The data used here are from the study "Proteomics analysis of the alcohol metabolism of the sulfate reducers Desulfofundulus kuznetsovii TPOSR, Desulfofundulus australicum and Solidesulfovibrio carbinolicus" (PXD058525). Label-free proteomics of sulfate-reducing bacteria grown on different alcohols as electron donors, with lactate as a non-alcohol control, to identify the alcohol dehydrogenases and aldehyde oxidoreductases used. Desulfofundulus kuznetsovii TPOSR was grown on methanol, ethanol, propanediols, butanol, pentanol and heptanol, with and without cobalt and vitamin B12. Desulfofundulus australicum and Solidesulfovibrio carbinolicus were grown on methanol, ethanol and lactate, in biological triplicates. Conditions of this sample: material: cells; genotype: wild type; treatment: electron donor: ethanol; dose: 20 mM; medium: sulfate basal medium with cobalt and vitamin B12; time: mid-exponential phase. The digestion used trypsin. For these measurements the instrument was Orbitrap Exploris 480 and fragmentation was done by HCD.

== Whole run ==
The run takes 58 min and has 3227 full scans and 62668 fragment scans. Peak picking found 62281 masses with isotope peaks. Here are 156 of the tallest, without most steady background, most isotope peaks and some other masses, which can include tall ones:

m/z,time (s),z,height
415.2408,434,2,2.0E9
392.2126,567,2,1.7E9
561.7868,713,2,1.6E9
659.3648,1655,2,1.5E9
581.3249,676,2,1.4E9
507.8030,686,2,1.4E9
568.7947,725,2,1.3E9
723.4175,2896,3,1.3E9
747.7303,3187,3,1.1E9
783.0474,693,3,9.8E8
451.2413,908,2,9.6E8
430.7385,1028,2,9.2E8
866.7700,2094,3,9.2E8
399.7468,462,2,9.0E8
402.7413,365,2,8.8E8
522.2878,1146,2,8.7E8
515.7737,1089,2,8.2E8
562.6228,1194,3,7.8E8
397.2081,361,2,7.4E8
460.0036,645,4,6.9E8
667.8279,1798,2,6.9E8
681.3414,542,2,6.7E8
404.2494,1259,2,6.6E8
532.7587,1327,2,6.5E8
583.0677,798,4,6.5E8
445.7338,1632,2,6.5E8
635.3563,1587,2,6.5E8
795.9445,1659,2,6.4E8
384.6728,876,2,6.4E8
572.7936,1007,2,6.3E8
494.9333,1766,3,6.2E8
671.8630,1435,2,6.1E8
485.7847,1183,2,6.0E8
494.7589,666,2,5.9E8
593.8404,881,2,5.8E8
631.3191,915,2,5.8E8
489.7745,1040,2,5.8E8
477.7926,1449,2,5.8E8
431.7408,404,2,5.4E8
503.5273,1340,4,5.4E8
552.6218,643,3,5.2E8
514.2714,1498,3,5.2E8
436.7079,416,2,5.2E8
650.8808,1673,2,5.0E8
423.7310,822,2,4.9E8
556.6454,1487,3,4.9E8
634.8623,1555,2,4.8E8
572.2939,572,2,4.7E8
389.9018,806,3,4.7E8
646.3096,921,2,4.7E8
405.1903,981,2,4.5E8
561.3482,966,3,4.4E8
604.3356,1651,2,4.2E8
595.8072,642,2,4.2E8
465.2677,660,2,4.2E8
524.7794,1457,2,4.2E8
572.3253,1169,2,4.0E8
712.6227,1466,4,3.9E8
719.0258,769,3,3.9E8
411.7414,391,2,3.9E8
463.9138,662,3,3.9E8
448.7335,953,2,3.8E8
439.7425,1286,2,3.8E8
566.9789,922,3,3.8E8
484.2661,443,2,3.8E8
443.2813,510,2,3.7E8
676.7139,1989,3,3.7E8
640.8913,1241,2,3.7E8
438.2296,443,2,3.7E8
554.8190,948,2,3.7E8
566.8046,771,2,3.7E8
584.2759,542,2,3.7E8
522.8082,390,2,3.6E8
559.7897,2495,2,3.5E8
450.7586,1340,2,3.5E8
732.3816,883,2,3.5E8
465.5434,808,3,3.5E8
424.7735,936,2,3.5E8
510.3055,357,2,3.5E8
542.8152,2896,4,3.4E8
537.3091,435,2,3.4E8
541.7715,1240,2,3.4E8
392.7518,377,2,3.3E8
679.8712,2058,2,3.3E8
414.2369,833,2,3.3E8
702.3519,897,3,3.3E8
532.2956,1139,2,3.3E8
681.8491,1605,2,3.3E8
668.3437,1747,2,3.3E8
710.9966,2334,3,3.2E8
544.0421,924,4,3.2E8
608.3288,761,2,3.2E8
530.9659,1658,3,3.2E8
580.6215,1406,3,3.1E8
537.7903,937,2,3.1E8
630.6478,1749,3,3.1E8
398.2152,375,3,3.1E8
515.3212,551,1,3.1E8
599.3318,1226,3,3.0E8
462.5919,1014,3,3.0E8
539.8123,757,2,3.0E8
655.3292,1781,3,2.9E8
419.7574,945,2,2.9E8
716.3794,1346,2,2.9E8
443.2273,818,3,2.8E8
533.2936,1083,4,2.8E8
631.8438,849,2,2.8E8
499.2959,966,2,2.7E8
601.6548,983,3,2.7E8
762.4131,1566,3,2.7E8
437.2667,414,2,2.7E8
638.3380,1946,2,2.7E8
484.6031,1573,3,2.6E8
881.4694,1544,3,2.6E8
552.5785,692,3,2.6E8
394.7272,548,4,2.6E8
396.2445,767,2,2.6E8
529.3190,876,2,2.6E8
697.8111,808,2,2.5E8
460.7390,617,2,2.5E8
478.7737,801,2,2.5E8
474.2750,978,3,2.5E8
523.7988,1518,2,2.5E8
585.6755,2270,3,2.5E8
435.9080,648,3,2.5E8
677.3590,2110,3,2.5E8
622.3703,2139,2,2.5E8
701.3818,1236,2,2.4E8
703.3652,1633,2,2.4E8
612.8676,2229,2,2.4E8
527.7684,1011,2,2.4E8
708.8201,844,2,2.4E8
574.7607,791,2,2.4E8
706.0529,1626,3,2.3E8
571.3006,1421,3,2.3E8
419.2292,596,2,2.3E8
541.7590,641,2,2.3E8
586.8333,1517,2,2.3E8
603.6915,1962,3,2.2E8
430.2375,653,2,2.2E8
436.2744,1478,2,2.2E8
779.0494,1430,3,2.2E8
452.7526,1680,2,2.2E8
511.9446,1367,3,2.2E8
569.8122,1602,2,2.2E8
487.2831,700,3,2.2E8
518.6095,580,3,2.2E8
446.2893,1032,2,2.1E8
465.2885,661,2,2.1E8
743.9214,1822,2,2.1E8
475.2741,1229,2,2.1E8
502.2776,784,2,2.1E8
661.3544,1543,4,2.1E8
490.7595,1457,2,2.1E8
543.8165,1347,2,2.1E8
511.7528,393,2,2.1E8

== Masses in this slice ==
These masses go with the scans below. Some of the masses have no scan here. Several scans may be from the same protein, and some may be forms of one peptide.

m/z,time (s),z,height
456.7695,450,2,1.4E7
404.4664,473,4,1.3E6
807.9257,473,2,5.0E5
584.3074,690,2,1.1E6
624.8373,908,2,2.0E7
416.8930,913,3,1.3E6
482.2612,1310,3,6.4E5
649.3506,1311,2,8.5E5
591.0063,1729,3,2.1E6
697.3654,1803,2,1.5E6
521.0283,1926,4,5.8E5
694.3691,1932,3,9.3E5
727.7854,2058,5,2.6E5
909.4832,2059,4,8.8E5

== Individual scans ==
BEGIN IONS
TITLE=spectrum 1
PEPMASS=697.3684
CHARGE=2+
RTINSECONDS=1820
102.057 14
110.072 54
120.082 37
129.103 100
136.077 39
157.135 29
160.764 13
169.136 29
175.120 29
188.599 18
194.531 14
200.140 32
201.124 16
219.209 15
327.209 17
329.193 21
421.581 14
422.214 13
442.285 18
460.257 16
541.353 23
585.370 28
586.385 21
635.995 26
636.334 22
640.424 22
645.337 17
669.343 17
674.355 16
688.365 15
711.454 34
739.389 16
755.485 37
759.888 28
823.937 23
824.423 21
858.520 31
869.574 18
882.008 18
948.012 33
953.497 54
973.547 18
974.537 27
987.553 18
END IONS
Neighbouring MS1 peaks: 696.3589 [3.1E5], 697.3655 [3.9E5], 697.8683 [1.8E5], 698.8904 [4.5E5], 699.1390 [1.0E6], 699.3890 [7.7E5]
Annotated peaks: 102.057 -> immonium E, 120.082 -> immonium F, 136.077 -> immonium Y, 175.120 -> y1+, 329.193 -> y3+, 442.285 -> y4+, 541.353 -> y5+, 640.424 -> y6+, 688.365 -> precursor-H2O++, 711.454 -> y7+, 858.520 -> y8+, 987.553 -> y9+
Peptide matches:
- YGGEEFAVVLPGR	90%
From: diguanylate cyclase (C3Y92_04335, A0A4P6HKS7, Solidesulfovibrio carbinolicus)

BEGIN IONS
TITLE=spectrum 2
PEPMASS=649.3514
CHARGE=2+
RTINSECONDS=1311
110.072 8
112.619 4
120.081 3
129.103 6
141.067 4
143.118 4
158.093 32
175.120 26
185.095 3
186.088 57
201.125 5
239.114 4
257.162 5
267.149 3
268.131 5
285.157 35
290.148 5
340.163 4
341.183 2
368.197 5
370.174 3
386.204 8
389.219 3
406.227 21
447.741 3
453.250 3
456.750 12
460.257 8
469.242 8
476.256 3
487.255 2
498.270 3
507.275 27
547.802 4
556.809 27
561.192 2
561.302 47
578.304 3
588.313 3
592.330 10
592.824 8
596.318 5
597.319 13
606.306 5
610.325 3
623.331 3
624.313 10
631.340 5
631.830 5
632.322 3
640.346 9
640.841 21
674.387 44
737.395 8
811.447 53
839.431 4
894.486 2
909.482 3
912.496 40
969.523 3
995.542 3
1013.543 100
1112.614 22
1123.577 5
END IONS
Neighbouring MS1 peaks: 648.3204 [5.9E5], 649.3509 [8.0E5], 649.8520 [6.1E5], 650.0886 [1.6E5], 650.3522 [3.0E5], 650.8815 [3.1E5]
Annotated peaks: 110.072 -> immonium H, 158.093 -> a2+, 175.120 -> y1+, 186.088 -> b2+, 201.125 -> int VT, 239.114 -> int TH, 257.162 -> a3+, 267.149 -> b3-H2O+, 268.131 -> b3-NH3+, 285.157 -> b3+, 290.148 -> y2+, 340.163 -> int TTH, 368.197 -> b4-H2O+, 386.204 -> b4+, 389.219 -> y3+, 406.227 -> y7++, 447.741 -> y8-H2O++, 453.250 -> int TTHI, 456.750 -> y8++, 460.257 -> y4+, 469.242 -> b5-H2O+, 487.255 -> b5+, 498.270 -> y9-H2O++, 507.275 -> y9++, 547.802 -> y10-H2O++, 556.809 -> y10++, 561.302 -> y5+, 592.330 -> y11++, 596.318 -> a6+, 606.306 -> b6-H2O+, 624.313 -> b6+, 640.346 -> precursor-H2O++, 640.841 -> precursor-NH3++, 674.387 -> y6+, 737.395 -> b7+, 811.447 -> y7+, 894.486 -> y8-H2O+, 909.482 -> b9+, 912.496 -> y8+, 1013.543 -> y9+, 1112.614 -> y10+, 1123.577 -> b11+
Peptide matches:
- NAVTTHITAVDR	99%
From: Pyridine nucleotide-disulfide oxidoreductase (C3Y92_14575, A0A4P6HMG7, Solidesulfovibrio carbinolicus)

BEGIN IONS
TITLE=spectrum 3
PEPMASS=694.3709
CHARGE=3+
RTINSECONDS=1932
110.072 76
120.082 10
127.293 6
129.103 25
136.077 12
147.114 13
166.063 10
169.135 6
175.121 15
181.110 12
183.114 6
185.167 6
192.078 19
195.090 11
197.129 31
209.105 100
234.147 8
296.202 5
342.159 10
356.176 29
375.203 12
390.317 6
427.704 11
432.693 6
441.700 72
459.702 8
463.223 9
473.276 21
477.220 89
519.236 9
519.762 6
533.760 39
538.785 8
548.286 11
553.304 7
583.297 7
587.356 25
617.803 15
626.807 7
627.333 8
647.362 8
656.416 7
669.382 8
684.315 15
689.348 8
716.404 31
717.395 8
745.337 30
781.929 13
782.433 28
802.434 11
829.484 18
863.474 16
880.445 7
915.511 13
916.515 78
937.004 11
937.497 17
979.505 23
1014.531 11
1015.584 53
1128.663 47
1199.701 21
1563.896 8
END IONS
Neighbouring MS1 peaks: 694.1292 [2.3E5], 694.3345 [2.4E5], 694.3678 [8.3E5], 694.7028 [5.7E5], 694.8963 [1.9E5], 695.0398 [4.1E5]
Annotated peaks: 110.072 -> immonium H, 120.082 -> immonium F, 136.077 -> immonium Y, 175.121 -> y1+, 181.110 -> a2+, 209.105 -> b2+, 356.176 -> b3+, 375.203 -> y3+, 432.693 -> b7-H2O++, 441.700 -> b7++, 477.220 -> b8++, 519.236 -> b4+, 533.760 -> b9++, 548.286 -> int PEHAL, 583.297 -> b10++, 587.356 -> y5+, 617.803 -> b11-H2O++, 626.807 -> b11++, 716.404 -> y6+, 745.337 -> b6+, 781.929 -> y14++, 829.484 -> y7+, 863.474 -> y15++, 916.515 -> y8+, 937.004 -> y16++, 1015.584 -> y9+, 1128.663 -> y10+, 1199.701 -> y11+
Peptide matches:
- AHFYPEHALVSLELVAER	99%
From: Pyridine nucleotide-disulfide oxidoreductase (C3Y92_14575, A0A4P6HMG7, Solidesulfovibrio carbinolicus)
Apparently also in the isolation window: HGFSFIILPAASK, 2+, precursor 694.40. Ions: 147.114 -> y1+, 195.090 -> b2+, 234.147 -> y2+, 342.159 -> b3+, 473.276 -> y5+, 689.348 -> b6+, 802.434 -> b7+, 915.511 -> b8+

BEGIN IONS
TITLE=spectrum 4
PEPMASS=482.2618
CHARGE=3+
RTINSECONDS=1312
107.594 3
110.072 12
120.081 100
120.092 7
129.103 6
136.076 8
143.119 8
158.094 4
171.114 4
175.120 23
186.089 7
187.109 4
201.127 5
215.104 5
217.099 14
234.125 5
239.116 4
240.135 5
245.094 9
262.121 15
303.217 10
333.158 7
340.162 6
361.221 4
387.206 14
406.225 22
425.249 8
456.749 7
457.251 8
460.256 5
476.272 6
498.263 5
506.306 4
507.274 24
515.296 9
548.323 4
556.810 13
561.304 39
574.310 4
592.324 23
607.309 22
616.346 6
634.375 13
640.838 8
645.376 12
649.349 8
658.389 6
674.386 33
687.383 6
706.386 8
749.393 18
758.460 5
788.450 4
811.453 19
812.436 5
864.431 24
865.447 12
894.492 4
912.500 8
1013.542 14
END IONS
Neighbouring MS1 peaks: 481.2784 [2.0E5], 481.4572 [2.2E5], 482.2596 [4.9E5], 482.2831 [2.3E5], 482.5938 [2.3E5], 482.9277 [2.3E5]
Compared with scan 2, this peptide measures about 147.08 Da heavier. The two peak together, so the shorter may have broken off the longer in the ion source. Shared peaks include scan 2's y7+, y7++, y8+, y8++, y9+, y9++, y10++ and y11++. Shifted by that mass: that scan's b2+ to 333.158 (b3+ here).
Annotated peaks: 110.072 -> immonium H, 120.081 -> immonium F, 143.119 -> int AV-CO, 158.094 -> y1-NH3+, 171.114 -> int AV, 175.120 -> y1+, 186.089 -> int NA, 187.109 -> int VD-CO, 201.127 -> int VT, 215.104 -> int VD, 234.125 -> a2+, 239.116 -> int TH, 245.094 -> b2-NH3+, 262.121 -> b2+, 333.158 -> b3+, 340.162 -> int TTH, 406.225 -> y7++, 456.749 -> y8++, 457.251 -> y8++ isotope, 460.256 -> y4+, 498.263 -> y9-H2O++, 507.274 -> y9++, 556.810 -> y10++, 561.304 -> y5+, 592.324 -> y11++, 640.838 -> y12-NH3++, 649.349 -> y12++, 674.386 -> y6+, 811.453 -> y7+, 894.492 -> y8-H2O+, 912.500 -> y8+, 1013.542 -> y9+
Peptide matches:
- FNAVTTHITAVDR	99%
From: Pyridine nucleotide-disulfide oxidoreductase (C3Y92_14575, A0A4P6HMG7, Solidesulfovibrio carbinolicus)

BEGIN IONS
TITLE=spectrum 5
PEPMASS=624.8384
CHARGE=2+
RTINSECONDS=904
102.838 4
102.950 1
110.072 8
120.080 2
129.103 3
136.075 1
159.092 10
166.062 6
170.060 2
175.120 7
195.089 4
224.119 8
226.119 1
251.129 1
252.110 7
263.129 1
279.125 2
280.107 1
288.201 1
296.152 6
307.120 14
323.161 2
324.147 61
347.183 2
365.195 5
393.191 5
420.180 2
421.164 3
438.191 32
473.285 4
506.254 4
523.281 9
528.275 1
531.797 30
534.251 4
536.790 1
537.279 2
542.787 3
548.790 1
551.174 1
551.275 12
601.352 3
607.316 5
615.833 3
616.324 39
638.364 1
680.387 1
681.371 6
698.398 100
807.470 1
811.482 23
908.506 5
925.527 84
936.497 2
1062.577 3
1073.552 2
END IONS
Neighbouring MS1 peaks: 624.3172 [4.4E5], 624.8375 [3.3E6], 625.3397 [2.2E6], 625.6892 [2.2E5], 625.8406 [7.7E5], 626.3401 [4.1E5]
Annotated peaks: 110.072 -> immonium H, 159.092 -> immonium W, 175.120 -> y1+, 226.119 -> int PQ, 252.110 -> int HN, 288.201 -> y2+, 296.152 -> a2+, 324.147 -> b2+, 365.195 -> int HNI, 420.180 -> b3-H2O+, 421.164 -> b3-NH3+, 438.191 -> b3+, 473.285 -> y4+, 523.281 -> y9-NH3++, 531.797 -> y9++, 534.251 -> b4-NH3+, 551.275 -> b4+, 615.833 -> precursor-H2O++, 616.324 -> precursor-NH3++, 681.371 -> y6-NH3+, 698.398 -> y6+, 811.482 -> y7+, 908.506 -> y8-NH3+, 925.527 -> y8+, 1062.577 -> y9+
Peptide matches:
- WHNIPQGQLR	99%
From: Pyridine nucleotide-disulfide oxidoreductase (C3Y92_14575, A0A4P6HMG7, Solidesulfovibrio carbinolicus)

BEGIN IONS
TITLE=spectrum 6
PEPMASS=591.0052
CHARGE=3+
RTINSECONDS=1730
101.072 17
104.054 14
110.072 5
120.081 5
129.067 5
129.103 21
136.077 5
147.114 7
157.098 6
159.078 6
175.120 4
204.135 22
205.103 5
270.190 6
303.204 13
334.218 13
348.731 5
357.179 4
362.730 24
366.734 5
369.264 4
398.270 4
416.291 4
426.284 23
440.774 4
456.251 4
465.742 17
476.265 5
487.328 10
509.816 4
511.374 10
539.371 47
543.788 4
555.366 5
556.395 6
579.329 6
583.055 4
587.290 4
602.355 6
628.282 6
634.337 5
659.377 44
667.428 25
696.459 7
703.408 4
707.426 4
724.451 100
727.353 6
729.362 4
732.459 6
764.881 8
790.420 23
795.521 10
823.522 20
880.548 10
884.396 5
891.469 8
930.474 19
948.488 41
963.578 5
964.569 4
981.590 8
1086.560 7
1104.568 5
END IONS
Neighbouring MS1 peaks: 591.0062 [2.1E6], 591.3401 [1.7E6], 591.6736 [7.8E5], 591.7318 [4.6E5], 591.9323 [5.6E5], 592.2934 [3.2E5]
Annotated peaks: 101.072 -> immonium Q, 104.054 -> immonium M, 120.081 -> b2-NH3++, 129.103 -> y1-H2O+, 147.114 -> y1+, 157.098 -> int GV, 159.078 -> int GT, 204.135 -> y2+, 270.190 -> b5++, 303.204 -> y3+, 334.218 -> b6++, 357.179 -> int GDAL, 362.730 -> b7++, 369.264 -> b3+, 416.291 -> y4+, 426.284 -> b4+, 440.774 -> b9++, 465.742 -> y10-H2O++, 487.328 -> y5+, 511.374 -> a5+, 539.371 -> b5+, 543.788 -> y12-H2O++, 602.355 -> y6+, 634.337 -> b13-NH3++, 659.377 -> y7+, 667.428 -> b6+, 696.459 -> a7+, 707.426 -> b7-NH3+, 724.451 -> b7+, 790.420 -> y8+, 795.521 -> a8+, 823.522 -> b8+, 880.548 -> b9+, 891.469 -> y9+, 930.474 -> y10-H2O+, 948.488 -> y10+, 963.578 -> b10-H2O+, 964.569 -> b10-NH3+, 981.590 -> b10+, 1086.560 -> y12-H2O+, 1104.568 -> y12+
Peptide matches:
- RVLGLQGVGTMGDALVGK	99%
From: Pyridine nucleotide-disulfide oxidoreductase (C3Y92_14575, A0A4P6HMG7, Solidesulfovibrio carbinolicus)

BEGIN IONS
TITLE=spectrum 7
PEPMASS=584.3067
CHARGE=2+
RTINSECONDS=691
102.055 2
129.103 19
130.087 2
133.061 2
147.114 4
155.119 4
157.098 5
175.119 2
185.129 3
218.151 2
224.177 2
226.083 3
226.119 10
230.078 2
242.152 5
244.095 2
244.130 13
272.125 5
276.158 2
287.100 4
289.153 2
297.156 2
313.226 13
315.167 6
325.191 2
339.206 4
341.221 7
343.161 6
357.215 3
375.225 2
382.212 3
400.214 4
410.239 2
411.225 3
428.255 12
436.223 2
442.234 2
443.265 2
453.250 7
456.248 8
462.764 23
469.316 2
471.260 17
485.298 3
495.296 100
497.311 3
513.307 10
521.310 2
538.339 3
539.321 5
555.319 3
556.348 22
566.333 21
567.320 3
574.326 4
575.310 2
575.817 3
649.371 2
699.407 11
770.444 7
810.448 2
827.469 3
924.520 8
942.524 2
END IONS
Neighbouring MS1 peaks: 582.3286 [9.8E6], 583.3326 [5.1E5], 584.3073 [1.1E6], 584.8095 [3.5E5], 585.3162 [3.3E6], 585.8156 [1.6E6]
Annotated peaks: 102.055 -> a1+, 129.103 -> y1-H2O+, 130.087 -> y1-NH3+, 147.114 -> y1+, 226.083 -> b2-H2O+, 244.095 -> b2+, 276.158 -> y2+, 357.215 -> y3-H2O+, 375.225 -> y3+, 462.764 -> y9++, 699.407 -> y7+, 810.448 -> y8-NH3+, 827.469 -> y8+, 924.520 -> y9+
Peptide matches:
- ENPQGGPLVEK	99%
From: Pyridine nucleotide-disulfide oxidoreductase (C3Y92_14575, A0A4P6HMG7, Solidesulfovibrio carbinolicus)

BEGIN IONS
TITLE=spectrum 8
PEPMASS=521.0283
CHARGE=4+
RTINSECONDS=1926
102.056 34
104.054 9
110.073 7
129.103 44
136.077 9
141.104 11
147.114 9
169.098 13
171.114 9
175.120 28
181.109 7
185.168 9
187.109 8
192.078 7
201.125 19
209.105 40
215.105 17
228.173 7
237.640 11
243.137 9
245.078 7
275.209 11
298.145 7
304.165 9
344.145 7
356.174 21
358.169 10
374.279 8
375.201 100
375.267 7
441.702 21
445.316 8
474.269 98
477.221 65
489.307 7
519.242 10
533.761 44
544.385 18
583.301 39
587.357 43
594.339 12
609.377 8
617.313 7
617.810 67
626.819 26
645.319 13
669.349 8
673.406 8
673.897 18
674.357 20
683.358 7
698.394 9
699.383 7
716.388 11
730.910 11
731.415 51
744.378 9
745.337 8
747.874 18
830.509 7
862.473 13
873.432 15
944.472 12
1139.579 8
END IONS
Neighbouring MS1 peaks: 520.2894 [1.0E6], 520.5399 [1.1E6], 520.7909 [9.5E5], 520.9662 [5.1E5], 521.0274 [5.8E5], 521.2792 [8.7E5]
The same neutral mass as scan 3, at another charge and at about the same time. Recurring here: that scan's b8++, b9++, b10++, b11++, y1+, y3+, y5+ and y6+.
Annotated peaks: 102.056 -> immonium E, 110.073 -> immonium H, 136.077 -> immonium Y, 169.098 -> int VS-H2O, 171.114 -> int VA, 175.120 -> y1+, 181.109 -> a2+, 187.109 -> int VS, 201.125 -> int SL, 209.105 -> b2+, 237.640 -> y4++, 243.137 -> int LE, 304.165 -> y2+, 356.174 -> b3+, 358.169 -> y3-NH3+, 375.201 -> y3+, 441.702 -> b7++, 474.269 -> y4+, 477.221 -> b8++, 519.242 -> b4+, 533.761 -> b9++, 583.301 -> b10++, 587.357 -> y5+, 617.810 -> b11-H2O++, 626.819 -> b11++, 674.357 -> b12-H2O++, 683.358 -> b12++, 698.394 -> y6-H2O+, 699.383 -> y6-NH3+, 716.388 -> y6+, 745.337 -> b6+, 747.874 -> b13++
Peptide matches:
- AHFYPEHALVSLELVAER	99%
From: Pyridine nucleotide-disulfide oxidoreductase (C3Y92_14575, A0A4P6HMG7, Solidesulfovibrio carbinolicus)

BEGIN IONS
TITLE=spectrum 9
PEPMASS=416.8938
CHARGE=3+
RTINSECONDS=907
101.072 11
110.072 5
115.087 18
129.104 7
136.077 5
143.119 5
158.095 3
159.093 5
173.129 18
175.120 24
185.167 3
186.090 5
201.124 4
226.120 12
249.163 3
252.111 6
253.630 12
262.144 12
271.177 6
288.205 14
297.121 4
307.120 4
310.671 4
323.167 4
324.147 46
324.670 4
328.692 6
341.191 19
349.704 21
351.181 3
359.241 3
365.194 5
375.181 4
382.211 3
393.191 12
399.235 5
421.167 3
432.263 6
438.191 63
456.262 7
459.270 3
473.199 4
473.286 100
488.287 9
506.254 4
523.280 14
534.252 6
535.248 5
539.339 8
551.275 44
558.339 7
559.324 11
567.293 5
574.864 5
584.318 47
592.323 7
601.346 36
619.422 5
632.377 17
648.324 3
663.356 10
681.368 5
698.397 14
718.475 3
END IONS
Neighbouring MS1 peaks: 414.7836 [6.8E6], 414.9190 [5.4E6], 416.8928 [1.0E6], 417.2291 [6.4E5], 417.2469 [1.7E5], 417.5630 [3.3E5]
Same neutral mass as scan 5, in a different charge state and at about the same time. The peaks in common include scan 5's b2+, b3+, b4+, y1+, y2+, y4+ and y6+.
Annotated peaks: 101.072 -> immonium Q, 110.072 -> immonium H, 158.095 -> y1-NH3+, 159.093 -> immonium W, 175.120 -> y1+, 186.090 -> int QG, 226.120 -> int PQ, 252.111 -> int HN, 271.177 -> y2-NH3+, 288.205 -> y2+, 324.147 -> b2+, 324.670 -> b5++, 341.191 -> y6-NH3++, 349.704 -> y6++, 365.194 -> int HNI, 399.235 -> y3-NH3+, 421.167 -> b3-NH3+, 438.191 -> b3+, 456.262 -> y4-NH3+, 473.286 -> y4+, 523.280 -> y9-NH3++, 534.252 -> b4-NH3+, 551.275 -> b4+, 584.318 -> y5-NH3+, 601.346 -> y5+, 648.324 -> b5+, 681.368 -> y6-NH3+, 698.397 -> y6+
Peptide matches:
- WHNIPQGQLR	99%
From: Pyridine nucleotide-disulfide oxidoreductase (C3Y92_14575, A0A4P6HMG7, Solidesulfovibrio carbinolicus)

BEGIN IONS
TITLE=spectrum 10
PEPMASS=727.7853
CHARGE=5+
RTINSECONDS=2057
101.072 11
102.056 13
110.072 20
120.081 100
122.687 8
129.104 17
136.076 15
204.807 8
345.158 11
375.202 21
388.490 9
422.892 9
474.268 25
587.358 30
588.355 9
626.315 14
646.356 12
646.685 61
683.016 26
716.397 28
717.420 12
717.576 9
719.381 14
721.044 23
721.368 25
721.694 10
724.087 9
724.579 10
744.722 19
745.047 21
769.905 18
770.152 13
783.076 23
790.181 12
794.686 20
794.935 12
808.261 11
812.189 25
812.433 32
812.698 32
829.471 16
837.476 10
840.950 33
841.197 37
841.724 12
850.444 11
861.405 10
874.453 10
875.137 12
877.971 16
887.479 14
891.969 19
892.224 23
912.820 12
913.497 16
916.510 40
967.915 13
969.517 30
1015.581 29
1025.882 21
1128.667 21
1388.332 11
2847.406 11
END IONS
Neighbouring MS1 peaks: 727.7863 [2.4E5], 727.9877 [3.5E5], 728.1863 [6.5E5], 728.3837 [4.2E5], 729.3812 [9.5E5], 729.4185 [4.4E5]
Relative to scan 3, this peptide measures about 1553.80 Da heavier. Shared peaks include that scan's y3+, y5+, y6+, y7+, y8+, y9+ and y10+.
Annotated peaks: 101.072 -> a2+, 102.056 -> immonium E, 110.072 -> immonium H, 120.081 -> immonium F, 136.076 -> immonium Y, 375.202 -> y3+, 474.268 -> y4+, 587.358 -> y5+, 716.397 -> y6+, 829.471 -> y7+, 875.137 -> y23+++, 912.820 -> y24+++, 916.510 -> y8+, 1015.581 -> y9+, 1025.882 -> y27+++, 1128.667 -> y10+
Peptide matches:
- AGFNAVTTHITAVDRAHFYPEHALVSLELVAER	90%
From: Pyridine nucleotide-disulfide oxidoreductase (C3Y92_14575, A0A4P6HMG7, Solidesulfovibrio carbinolicus)

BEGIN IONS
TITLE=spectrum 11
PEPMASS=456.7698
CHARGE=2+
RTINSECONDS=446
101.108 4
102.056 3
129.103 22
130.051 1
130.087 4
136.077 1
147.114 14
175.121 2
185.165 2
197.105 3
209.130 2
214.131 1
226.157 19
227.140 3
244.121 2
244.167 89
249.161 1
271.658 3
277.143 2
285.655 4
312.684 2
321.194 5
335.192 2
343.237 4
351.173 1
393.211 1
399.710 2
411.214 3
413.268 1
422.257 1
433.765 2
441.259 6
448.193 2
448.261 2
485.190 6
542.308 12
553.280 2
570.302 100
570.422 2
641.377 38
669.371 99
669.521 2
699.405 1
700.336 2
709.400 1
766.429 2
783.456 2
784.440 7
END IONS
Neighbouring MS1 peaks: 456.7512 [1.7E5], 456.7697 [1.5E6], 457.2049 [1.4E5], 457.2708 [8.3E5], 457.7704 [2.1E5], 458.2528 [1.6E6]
Annotated peaks: 101.108 -> immonium K, 102.056 -> immonium E, 129.103 -> y1-H2O+, 130.087 -> y1-NH3+, 147.114 -> y1+, 197.105 -> b2-NH3+, 214.131 -> b2+, 226.157 -> y2-H2O+, 227.140 -> y2-NH3+, 244.167 -> y2+, 277.143 -> b5-NH3++, 285.655 -> b5++, 335.192 -> b6++, 343.237 -> y3+, 441.259 -> b4+, 542.308 -> a5+, 553.280 -> b5-NH3+, 570.302 -> b5+, 641.377 -> a6+, 669.371 -> b6+, 699.405 -> y6+, 766.429 -> b7+
Peptide matches:
- GRLNEVPK	99%
From: Pyridine nucleotide-disulfide oxidoreductase (C3Y92_14575, A0A4P6HMG7, Solidesulfovibrio carbinolicus)

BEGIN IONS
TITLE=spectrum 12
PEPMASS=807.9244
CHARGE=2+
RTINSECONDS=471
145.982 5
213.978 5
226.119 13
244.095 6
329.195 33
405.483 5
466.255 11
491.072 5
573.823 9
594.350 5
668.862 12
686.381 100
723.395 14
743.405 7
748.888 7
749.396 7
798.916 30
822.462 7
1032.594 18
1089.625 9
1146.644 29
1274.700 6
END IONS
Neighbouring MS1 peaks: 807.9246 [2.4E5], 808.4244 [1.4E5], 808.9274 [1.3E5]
Compared with scan 7, the neutral mass is about 447.24 Da heavier. Recurring here: that scan's b2+. Shifted by that mass: scan 7's y1+ to 594.350 (y5+ here), y2+ to 723.395 (y6+ here), y3+ to 822.462 (y7+ here), y7+ to 1146.644 (y11+ here), y8+ to 1274.700 (y12+ here).
Annotated peaks: 226.119 -> int PQ, 244.095 -> b2+, 329.195 -> y3+, 466.255 -> y4+, 573.823 -> y11++, 594.350 -> y5+, 686.381 -> y13++, 723.395 -> y6+, 743.405 -> y14++, 798.916 -> precursor-H2O++, 822.462 -> y7+, 1032.594 -> y9+, 1089.625 -> y10+, 1146.644 -> y11+, 1274.700 -> y12+
Peptide matches:
- ENPQGGPLVEKHPGR	99%
From: Pyridine nucleotide-disulfide oxidoreductase (C3Y92_14575, A0A4P6HMG7, Solidesulfovibrio carbinolicus)

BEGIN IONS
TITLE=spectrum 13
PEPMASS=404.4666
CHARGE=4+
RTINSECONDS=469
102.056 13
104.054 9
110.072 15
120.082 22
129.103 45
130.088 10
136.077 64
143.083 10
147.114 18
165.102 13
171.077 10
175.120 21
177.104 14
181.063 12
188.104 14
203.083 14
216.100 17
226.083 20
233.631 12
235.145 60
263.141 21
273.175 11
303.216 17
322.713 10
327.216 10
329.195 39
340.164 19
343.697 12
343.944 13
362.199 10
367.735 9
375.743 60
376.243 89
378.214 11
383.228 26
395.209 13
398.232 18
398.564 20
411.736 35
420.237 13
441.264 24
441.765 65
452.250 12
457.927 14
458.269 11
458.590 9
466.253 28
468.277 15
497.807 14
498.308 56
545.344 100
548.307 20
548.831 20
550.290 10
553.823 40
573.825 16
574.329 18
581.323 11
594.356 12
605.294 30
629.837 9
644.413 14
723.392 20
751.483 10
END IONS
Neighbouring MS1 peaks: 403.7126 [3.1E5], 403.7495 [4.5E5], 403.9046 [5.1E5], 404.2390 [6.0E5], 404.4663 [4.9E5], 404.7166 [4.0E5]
The same neutral mass as scan 12, in a different charge state and at about the same time. Shared peaks include that scan's y3+, y4+, y5+, y6+ and y11++.
Annotated peaks: 102.056 -> a1+, 110.072 -> immonium H, 165.102 -> y3++, 175.120 -> y1+, 216.100 -> a2+, 226.083 -> b2-H2O+, 233.631 -> y4++, 329.195 -> y3+, 340.164 -> int NPQ, 343.697 -> y13++++, 343.944 -> y13++++ isotope, 362.199 -> y6++, 395.209 -> int EKH, 411.736 -> y7++, 420.237 -> int KHPG, 457.927 -> y13+++, 466.253 -> y4+, 468.277 -> y8++, 573.825 -> y11++, 574.329 -> y11++ isotope, 594.356 -> y5+, 723.392 -> y6+
Peptide matches:
- ENPQGGPLVEKHPGR	99%
From: Pyridine nucleotide-disulfide oxidoreductase (C3Y92_14575, A0A4P6HMG7, Solidesulfovibrio carbinolicus)

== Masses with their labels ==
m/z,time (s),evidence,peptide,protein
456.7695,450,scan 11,GRLNEVPK,Pyridine nucleotide-disulfide oxidoreductase (A0A4P6HMG7)
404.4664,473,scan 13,ENPQGGPLVEKHPGR,Pyridine nucleotide-disulfide oxidoreductase (A0A4P6HMG7)
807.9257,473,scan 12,ENPQGGPLVEKHPGR,Pyridine nucleotide-disulfide oxidoreductase (A0A4P6HMG7)
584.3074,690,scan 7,ENPQGGPLVEK,Pyridine nucleotide-disulfide oxidoreductase (A0A4P6HMG7)
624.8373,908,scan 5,WHNIPQGQLR,Pyridine nucleotide-disulfide oxidoreductase (A0A4P6HMG7)
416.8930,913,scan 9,WHNIPQGQLR,Pyridine nucleotide-disulfide oxidoreductase (A0A4P6HMG7)
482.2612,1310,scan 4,FNAVTTHITAVDR,Pyridine nucleotide-disulfide oxidoreductase (A0A4P6HMG7)
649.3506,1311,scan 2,NAVTTHITAVDR,Pyridine nucleotide-disulfide oxidoreductase (A0A4P6HMG7)
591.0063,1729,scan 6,RVLGLQGVGTMGDALVGK,Pyridine nucleotide-disulfide oxidoreductase (A0A4P6HMG7)
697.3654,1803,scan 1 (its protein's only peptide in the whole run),YGGEEFAVVLPGR,diguanylate cyclase (A0A4P6HKS7) (rests on one peptide)
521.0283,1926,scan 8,AHFYPEHALVSLELVAER,Pyridine nucleotide-disulfide oxidoreductase (A0A4P6HMG7)
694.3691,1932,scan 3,AHFYPEHALVSLELVAER,Pyridine nucleotide-disulfide oxidoreductase (A0A4P6HMG7)
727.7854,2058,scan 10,AGFNAVTTHITAVDRAHFYPEHALVSLELVAER,Pyridine nucleotide-disulfide oxidoreductase (A0A4P6HMG7)
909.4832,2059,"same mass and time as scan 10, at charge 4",AGFNAVTTHITAVDRAHFYPEHALVSLELVAER,Pyridine nucleotide-disulfide oxidoreductase (A0A4P6HMG7)

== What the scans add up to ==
- Scans 2, 3, 4, 5, 6, 7, 8, 9, 10, 11, 12 and 13: 9 peptides of Pyridine nucleotide-disulfide oxidoreductase (C3Y92_14575, A0A4P6HMG7, Solidesulfovibrio carbinolicus). These scans cover residues 360-392, 396-413 and 489-521 of its 567 residues.